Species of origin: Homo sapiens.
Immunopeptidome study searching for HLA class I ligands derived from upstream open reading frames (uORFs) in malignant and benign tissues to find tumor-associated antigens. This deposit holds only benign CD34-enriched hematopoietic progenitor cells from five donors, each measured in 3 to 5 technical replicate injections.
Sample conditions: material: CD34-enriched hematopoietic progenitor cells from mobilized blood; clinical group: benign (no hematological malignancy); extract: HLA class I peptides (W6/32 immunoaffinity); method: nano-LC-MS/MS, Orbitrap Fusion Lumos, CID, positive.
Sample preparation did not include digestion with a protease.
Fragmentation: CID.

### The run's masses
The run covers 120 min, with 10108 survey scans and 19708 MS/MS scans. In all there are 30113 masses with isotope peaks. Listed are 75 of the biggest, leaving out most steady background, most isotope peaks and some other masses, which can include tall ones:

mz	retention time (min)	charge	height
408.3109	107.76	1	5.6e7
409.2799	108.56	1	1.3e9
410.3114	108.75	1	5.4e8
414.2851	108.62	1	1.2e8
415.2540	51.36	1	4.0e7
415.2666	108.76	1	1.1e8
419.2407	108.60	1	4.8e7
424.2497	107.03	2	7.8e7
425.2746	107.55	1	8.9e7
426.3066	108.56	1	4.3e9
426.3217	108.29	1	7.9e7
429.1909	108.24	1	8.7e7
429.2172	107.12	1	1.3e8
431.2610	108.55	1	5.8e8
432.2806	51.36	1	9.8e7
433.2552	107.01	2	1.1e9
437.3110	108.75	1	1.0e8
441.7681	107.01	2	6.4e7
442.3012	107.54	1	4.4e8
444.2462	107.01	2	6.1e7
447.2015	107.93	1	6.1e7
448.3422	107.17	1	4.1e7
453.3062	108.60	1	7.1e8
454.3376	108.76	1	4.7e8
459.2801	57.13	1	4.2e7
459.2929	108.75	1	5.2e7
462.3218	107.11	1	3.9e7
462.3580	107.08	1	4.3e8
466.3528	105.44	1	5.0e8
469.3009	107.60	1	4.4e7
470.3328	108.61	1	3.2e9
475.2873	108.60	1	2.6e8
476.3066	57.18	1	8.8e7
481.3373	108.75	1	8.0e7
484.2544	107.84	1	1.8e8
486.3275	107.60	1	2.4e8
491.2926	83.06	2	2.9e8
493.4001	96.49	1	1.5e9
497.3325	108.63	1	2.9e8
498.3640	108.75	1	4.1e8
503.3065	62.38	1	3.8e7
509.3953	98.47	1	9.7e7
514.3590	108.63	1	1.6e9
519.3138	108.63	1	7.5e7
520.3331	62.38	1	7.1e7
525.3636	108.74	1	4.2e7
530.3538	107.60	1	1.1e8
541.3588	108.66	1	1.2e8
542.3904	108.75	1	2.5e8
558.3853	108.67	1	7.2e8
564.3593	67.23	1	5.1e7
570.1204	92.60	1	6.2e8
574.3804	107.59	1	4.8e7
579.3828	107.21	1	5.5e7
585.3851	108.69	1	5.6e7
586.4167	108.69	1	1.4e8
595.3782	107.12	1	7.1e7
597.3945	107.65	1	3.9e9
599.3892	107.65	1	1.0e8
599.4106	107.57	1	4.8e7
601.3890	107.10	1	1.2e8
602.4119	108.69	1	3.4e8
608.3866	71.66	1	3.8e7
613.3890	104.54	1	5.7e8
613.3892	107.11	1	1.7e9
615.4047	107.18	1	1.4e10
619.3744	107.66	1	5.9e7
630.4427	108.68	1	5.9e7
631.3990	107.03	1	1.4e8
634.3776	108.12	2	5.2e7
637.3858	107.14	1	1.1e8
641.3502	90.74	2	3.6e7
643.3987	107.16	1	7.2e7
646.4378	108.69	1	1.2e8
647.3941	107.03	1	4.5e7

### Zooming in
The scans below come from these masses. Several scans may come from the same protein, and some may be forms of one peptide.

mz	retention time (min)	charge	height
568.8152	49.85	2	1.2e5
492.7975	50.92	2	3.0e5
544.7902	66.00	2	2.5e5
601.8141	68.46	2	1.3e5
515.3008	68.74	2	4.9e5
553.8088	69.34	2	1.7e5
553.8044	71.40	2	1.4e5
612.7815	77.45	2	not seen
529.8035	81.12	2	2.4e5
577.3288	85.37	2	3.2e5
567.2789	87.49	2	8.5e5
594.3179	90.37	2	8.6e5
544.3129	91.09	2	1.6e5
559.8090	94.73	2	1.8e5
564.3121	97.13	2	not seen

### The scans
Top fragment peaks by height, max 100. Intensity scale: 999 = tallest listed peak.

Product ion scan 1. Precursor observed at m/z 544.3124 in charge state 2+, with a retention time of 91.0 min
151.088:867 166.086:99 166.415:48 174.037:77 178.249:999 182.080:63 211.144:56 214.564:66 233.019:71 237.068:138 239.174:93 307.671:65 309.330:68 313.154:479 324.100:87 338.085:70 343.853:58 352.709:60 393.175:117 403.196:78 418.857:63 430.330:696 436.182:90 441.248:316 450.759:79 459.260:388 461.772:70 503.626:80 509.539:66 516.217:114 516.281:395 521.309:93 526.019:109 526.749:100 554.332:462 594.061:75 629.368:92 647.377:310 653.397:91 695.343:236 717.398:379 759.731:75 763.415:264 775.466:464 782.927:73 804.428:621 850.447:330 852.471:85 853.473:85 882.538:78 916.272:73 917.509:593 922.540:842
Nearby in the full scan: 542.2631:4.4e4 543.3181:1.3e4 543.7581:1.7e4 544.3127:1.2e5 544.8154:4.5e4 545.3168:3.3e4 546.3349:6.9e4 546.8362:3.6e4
Best candidate: AVLSYLKFF
Assignment confidence: 99%
From: Protein O-mannosyl-transferase 1 (POMT1, Q9Y6A1)
Identified fragments: y1 166.09, y2 313.15, y3 441.25, y4 554.33, y5 717.40, y6 804.43, y7 917.51, y7++ 459.26, b6 647.38, b7 775.47, b8 922.54, b8++ 461.77, b5-H2O 516.28, b6-H2O 629.37

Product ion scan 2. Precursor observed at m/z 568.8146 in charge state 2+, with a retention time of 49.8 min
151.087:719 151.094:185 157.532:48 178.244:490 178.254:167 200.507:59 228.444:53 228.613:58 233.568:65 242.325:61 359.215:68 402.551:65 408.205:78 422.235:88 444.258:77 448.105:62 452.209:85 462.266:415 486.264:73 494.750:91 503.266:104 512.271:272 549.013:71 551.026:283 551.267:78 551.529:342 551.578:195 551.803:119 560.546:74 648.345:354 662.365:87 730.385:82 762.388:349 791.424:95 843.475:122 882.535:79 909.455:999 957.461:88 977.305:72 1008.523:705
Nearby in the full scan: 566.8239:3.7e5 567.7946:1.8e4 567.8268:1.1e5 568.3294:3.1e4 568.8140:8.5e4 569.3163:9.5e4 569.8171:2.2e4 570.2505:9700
Best candidate: KVFNWSSRL
Assignment confidence: 99%
From: Zinc finger protein 43 (ZNF43, P17038)
Identified fragments: y4 462.27, y5 648.35, y7 909.46, y8 1008.52, b6 762.39, b8++ 503.27, y4-H2O 444.26, b8-NH3++ 494.75

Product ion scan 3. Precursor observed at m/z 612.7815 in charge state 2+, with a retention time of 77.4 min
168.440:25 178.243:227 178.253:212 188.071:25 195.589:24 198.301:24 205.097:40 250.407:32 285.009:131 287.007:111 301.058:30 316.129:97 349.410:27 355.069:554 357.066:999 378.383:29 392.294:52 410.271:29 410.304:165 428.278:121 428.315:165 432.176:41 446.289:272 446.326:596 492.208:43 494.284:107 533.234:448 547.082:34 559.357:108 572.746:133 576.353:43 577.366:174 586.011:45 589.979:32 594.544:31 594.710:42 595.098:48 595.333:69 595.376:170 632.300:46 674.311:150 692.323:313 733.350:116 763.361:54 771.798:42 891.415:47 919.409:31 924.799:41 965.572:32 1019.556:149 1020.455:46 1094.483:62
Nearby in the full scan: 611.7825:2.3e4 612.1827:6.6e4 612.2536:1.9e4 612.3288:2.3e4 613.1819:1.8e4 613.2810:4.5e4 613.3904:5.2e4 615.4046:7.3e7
Best candidate: NTFETVAQEW
Assignment confidence: 99%
From: Probable helicase senataxin (SETX, Q7Z333)
Identified fragments: y1 205.10, y4 533.23, y5 632.30, y6 733.35, b4 492.21, b6 692.32, b7 763.36, b8 891.42, b9 1020.46, y2-H2O 316.13, b6-H2O 674.31

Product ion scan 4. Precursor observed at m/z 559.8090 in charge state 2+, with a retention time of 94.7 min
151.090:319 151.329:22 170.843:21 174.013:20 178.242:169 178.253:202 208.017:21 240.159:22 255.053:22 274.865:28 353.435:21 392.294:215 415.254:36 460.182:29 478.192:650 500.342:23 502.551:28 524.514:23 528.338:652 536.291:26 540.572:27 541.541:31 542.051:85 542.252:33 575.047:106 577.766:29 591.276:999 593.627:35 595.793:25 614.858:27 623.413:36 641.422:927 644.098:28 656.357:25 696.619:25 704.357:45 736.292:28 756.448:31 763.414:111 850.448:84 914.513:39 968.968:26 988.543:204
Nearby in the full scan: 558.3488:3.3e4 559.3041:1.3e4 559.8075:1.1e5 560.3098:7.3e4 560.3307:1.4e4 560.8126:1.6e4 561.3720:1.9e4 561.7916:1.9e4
Best candidate: STIIIIDGTW
Assignment confidence: 99%
From: tRNA-uridine aminocarboxypropyltransferase 2 (DTWD2, Q8NBA8)
Identified fragments: y4 478.19, y5 591.28, y6 704.36, b4 415.25, b5 528.34, b6 641.42, b7 756.45, b9 914.51, y4-H2O 460.18, b6-H2O 623.41, a5 500.34

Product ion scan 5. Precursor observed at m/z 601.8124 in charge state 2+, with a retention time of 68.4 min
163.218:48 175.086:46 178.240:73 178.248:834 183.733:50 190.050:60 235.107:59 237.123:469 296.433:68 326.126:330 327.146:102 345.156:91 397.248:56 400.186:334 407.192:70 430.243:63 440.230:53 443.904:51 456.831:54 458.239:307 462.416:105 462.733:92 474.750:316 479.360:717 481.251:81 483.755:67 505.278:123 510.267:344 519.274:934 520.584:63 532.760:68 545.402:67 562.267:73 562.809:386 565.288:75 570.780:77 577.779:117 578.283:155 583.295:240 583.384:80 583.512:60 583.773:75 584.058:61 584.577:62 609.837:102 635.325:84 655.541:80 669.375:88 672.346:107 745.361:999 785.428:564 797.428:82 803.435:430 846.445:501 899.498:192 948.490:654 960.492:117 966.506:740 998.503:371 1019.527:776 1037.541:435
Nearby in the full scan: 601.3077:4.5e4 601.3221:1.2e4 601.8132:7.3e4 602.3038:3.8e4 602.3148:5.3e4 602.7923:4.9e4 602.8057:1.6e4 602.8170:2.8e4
Best candidate: ELYQRIYAF
Assignment confidence: 99%
From: Phosphoinositide 3-kinase regulatory subunit 6 (PIK3R6, Q5UE93)
Identified fragments: y2 237.12, y3 400.19, y5 669.38, y6 797.43, y7 960.49, b6 803.44, b7 966.51, b7++ 483.76, b8 1037.54, b8++ 519.27, b5-H2O 672.35, b6-H2O 785.43, b7-H2O 948.49, b7-H2O++ 474.75, b8-H2O 1019.53, b8-H2O++ 510.27, internal YA 235.11
Apparently also in the isolation window: GTWLPSRAEW [z=2] - b3 345.16, b4 458.24, y6 745.36, b9 998.50

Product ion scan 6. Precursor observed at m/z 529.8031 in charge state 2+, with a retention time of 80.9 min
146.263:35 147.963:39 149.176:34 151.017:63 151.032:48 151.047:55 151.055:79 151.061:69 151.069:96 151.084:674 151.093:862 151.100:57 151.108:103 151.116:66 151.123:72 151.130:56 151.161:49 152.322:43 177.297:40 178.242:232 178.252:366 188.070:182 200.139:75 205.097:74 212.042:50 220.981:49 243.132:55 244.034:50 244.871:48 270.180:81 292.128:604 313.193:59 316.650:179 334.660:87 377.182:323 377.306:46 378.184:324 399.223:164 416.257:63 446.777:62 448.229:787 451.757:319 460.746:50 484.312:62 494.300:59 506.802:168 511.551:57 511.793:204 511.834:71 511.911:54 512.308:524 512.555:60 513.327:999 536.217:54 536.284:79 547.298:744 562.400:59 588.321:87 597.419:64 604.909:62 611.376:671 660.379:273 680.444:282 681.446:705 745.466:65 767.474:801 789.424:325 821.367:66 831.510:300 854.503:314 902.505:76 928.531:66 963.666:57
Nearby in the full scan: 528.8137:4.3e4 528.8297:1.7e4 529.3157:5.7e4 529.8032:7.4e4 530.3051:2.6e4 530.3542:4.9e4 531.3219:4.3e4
Best candidate: GVLELVRSW
Assignment confidence: 99%
From: Protein artemis (DCLRE1C, Q96SD1)
Identified fragments: y1 205.10, y2 292.13, y3 448.23, y4 547.30, y5 660.38, y6 789.42, y7 902.51, y7++ 451.76, b3 270.18, b4 399.22, b5 512.31, b6 611.38, b7 767.47, b8 854.50, b5-H2O 494.30, a5 484.31, internal LE 243.13

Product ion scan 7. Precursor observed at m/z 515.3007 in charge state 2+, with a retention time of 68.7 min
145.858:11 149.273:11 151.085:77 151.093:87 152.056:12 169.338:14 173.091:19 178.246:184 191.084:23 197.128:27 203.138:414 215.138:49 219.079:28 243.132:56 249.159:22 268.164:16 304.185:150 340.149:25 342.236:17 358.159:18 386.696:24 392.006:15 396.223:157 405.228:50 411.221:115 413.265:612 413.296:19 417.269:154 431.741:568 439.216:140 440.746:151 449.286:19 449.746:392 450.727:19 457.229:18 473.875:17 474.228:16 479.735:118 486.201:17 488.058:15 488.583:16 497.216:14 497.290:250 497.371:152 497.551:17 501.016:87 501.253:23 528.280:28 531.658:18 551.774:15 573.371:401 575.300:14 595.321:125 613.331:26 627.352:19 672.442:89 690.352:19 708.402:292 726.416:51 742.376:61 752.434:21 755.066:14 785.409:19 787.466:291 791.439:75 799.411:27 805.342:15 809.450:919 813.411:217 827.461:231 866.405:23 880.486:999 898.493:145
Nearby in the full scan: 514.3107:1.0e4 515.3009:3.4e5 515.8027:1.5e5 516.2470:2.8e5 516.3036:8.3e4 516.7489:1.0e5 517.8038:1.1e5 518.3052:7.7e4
Best candidate: ELDVRITAL
Assignment confidence: 99%
From: Nucleoprotein TPR (TPR, P12270)
Identified fragments: y2 203.14, y3 304.19, y4 417.27, y5 573.37, y6 672.44, y7 787.47, b2 243.13, b3 358.16, b4 457.23, b5 613.33, b6 726.42, b7 827.46, b8 898.49, b8++ 449.75, b3-H2O 340.15, b4-H2O 439.22, b5-H2O 595.32, b6-H2O 708.40, b7-H2O 809.45, b7-H2O++ 405.23, b8-H2O 880.49, b8-H2O++ 440.75, a2 215.14, internal TA 173.09
Apparently also in the isolation window: SMADVKFSF [z=2] - b2 219.08, y4 528.28, y5 627.35, y6 742.38, y7 813.41, b8 866.41

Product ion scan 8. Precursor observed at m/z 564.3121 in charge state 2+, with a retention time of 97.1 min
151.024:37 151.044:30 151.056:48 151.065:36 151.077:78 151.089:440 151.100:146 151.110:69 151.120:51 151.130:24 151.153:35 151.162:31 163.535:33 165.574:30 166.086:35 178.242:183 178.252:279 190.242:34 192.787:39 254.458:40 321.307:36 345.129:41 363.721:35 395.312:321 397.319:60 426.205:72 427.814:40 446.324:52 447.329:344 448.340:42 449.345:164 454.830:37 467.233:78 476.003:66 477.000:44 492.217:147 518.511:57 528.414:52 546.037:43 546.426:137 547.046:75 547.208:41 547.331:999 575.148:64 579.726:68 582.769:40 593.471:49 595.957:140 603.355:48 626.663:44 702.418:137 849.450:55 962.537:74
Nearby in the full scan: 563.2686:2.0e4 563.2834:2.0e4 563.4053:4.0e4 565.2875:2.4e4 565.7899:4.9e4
Best candidate: KVFDLVM[Oxidation]LF
Assignment confidence: 90%
From: Fanconi anemia group D2 protein (FANCD2, Q9BXW9)
Identified fragments: y1 166.09, y3 426.21, b5 603.36, b6 702.42, b7 849.45, b8 962.54

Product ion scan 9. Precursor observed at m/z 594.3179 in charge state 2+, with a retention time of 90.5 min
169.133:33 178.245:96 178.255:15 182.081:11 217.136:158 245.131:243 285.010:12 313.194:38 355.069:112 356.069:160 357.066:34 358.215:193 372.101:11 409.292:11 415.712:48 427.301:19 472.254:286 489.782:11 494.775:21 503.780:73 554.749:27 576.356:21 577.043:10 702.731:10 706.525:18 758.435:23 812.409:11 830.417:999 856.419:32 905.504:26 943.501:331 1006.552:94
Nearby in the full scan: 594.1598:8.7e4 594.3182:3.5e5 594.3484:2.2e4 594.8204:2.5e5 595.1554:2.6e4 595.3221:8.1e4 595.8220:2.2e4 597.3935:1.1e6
Best candidate: IMLPFRFTY
Assignment confidence: 99%
From: FAS-associated factor 2 (FAF2, Q96CS3)
Identified fragments: y1 182.08, y6 830.42, y6++ 415.71, y7 943.50, y7++ 472.25, b2 245.13, b3 358.22, b6 758.44, b7 905.50, b8 1006.55, b8++ 503.78, y6-H2O 812.41, b8-H2O++ 494.78, a2 217.14

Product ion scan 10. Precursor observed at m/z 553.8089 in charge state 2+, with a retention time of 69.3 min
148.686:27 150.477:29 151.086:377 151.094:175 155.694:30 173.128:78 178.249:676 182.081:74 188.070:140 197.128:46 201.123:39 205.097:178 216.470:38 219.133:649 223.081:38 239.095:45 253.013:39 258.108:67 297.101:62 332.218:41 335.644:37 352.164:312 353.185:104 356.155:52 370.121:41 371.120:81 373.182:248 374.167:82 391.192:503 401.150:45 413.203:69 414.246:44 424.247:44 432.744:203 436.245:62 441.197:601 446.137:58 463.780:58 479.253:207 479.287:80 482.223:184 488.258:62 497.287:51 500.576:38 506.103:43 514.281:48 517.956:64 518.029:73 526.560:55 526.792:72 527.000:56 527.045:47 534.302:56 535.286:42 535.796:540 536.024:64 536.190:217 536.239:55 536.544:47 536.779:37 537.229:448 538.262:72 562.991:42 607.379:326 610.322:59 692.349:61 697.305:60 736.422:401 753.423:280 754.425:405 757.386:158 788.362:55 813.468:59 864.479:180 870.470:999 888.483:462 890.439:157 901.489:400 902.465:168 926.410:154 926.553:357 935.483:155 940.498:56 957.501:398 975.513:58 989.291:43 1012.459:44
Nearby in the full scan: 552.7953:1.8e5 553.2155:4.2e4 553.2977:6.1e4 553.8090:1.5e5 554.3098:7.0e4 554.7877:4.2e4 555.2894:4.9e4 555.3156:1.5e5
Best candidate: ELQEKFLSL
Assignment confidence: 99%
From: Centromere protein F (CENPF, P49454)
Identified fragments: y2 219.13, y3 332.22, y4 479.29, y5 607.38, y6 736.42, y7 864.48, y7++ 432.74, b7 888.48, b8 975.51, b8++ 488.26, y2-H2O 201.12, b3-H2O 353.19, b4-H2O 482.22, b5-H2O 610.32, b6-H2O 757.39, b7-H2O 870.47, b8-H2O 957.50, b8-H2O++ 479.25

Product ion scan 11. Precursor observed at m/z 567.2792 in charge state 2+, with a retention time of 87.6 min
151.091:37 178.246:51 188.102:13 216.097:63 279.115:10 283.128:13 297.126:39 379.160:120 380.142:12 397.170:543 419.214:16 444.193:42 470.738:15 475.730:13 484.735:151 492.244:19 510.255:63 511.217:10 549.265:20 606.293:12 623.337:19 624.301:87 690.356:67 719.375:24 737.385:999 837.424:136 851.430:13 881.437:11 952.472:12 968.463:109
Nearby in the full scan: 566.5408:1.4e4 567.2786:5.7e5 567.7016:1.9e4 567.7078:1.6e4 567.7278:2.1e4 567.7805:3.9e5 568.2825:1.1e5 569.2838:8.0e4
Best candidate: FSEFLINTY
Assignment confidence: 95%
From: Speriolin-like protein (SPATC1L, Q9H0A9)
Identified fragments: y2 283.13, y3 397.17, y4 510.26, y5 623.34, b4 511.22, b5 624.30, b6 737.39, b7 851.43, b8 952.47, y3-H2O 379.16, y3-NH3 380.14, y4-H2O 492.24, y7-H2O 881.44, y8-H2O 968.46, b5-H2O 606.29, b6-H2O 719.38, internal NT-CO 188.10, internal NT 216.10

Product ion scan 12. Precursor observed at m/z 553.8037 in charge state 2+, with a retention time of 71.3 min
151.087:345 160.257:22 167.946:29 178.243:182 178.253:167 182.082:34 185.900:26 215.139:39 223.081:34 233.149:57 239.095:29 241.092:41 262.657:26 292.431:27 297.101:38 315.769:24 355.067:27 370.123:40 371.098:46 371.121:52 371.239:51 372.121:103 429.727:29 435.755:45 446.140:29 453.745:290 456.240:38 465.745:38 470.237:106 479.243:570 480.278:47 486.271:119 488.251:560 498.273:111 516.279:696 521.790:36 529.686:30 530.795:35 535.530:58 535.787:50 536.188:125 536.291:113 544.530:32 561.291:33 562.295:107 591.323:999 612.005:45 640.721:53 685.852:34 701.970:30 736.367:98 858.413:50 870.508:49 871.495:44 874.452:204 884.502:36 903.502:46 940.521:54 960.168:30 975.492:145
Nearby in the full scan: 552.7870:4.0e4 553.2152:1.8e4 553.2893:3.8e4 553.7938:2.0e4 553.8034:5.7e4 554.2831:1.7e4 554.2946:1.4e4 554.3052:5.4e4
Best candidate: RTIGYPWTL
Assignment confidence: 99%
From: Oxidation resistance protein 1 (OXR1, Q8N573)
Identified fragments: y2 233.15, y4 516.28, y6 736.37, b3 371.24, b5 591.32, b7 874.45, b8 975.49, b8++ 488.25, y2-H2O 215.14, y4-H2O 498.27, b8-H2O++ 479.24

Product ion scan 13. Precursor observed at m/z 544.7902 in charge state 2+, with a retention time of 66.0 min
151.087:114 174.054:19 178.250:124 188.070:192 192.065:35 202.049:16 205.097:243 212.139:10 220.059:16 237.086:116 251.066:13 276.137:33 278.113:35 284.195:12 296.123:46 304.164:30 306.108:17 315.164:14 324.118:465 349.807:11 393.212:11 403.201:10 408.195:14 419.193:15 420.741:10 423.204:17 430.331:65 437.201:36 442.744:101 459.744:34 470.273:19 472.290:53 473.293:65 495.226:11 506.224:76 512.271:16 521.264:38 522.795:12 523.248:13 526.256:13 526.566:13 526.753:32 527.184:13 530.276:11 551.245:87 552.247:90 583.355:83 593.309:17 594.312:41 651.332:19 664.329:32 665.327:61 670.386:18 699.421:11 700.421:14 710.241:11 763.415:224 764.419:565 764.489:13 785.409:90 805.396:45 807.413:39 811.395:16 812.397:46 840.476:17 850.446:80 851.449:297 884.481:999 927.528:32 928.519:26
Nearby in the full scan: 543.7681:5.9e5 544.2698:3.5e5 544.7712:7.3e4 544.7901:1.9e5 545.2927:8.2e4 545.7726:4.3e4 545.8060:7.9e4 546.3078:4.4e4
Best candidate: RLAEISDVW
Assignment confidence: 99%
From: Spectrin beta chain, non-erythrocytic 1 (SPTBN1, Q01082)
Identified fragments: y1 205.10, y2 304.16, y3 419.19, y4 506.22, b4 470.27, b5 583.36, b6 670.39, b7 785.41, b7++ 393.21, b8 884.48, b8++ 442.74

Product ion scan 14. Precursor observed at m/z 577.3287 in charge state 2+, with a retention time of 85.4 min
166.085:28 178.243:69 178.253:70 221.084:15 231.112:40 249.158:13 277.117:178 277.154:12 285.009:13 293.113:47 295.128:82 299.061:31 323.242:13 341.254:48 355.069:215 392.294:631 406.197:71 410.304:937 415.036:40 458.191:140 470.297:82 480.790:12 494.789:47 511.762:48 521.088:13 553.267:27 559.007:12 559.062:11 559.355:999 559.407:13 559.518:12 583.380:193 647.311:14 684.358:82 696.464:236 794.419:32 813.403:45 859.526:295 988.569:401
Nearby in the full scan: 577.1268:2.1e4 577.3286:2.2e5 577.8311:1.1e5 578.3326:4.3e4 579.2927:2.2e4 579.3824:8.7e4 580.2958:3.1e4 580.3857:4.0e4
Best candidate: KVLEILYEF
Assignment confidence: 99%
From: Coiled-coil domain-containing protein R3HCC1L (R3HCC1L, Q7Z5L2)
Identified fragments: y1 166.09, y2 295.13, y3 458.19, y5 684.36, y6 813.40, b3 341.25, b4 470.30, b5 583.38, b6 696.46, b7 859.53, b8 988.57, b8++ 494.79, y2-H2O 277.12, y4-H2O 553.27, b3-H2O 323.24, internal LYE 406.20

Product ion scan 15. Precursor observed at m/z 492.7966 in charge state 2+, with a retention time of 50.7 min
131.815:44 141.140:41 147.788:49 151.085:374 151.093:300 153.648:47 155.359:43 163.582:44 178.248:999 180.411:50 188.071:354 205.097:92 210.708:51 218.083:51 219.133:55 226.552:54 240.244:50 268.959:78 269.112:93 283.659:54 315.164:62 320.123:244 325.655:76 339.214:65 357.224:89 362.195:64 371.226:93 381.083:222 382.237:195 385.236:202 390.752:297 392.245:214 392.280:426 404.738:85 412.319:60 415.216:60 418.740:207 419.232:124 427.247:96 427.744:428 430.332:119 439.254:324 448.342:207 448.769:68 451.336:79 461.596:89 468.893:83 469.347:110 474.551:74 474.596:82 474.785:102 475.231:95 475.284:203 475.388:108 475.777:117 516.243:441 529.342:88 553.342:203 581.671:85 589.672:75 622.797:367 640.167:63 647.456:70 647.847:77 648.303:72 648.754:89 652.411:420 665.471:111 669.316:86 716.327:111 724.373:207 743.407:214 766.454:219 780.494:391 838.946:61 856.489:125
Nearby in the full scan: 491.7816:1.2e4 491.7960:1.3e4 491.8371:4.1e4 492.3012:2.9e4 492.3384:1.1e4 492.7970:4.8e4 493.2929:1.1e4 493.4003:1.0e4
Best candidate: KIKVPVDW
Assignment confidence: 99%
From: Plastin-2 (LCP1, P13796)
Identified fragments: y1 205.10, y2 320.12, y4 516.24, y6 743.41, y7 856.49, b4 469.35, b6 665.47, b7 780.49, b7++ 390.75, b4-H2O 451.34, b6-H2O 647.46, b7-NH3++ 382.24

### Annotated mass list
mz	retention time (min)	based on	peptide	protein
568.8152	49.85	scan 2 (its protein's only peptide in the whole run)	KVFNWSSRL	ZNF43 (rests on one peptide)
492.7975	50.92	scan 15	KIKVPVDW	LCP1
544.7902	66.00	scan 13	RLAEISDVW	SPTBN1
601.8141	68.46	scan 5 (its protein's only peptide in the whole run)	ELYQRIYAF	PIK3R6 (rests on one peptide)
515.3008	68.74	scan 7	ELDVRITAL	TPR
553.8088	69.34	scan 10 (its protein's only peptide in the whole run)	ELQEKFLSL	CENPF (rests on one peptide)
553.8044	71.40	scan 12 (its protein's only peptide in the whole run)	RTIGYPWTL	OXR1 (rests on one peptide)
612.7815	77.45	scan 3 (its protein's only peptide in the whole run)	NTFETVAQEW	SETX (rests on one peptide)
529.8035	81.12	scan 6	GVLELVRSW	DCLRE1C
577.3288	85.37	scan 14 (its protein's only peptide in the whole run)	KVLEILYEF	R3HCC1L (rests on one peptide)
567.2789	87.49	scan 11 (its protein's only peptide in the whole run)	FSEFLINTY	SPATC1L (rests on one peptide)
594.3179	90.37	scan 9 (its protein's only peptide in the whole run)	IMLPFRFTY	FAF2 (rests on one peptide)
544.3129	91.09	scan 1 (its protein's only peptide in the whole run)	AVLSYLKFF	POMT1 (rests on one peptide)
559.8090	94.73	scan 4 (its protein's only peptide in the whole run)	STIIIIDGTW	DTWD2 (rests on one peptide)
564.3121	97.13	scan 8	KVFDLVM[Oxidation]LF	FANCD2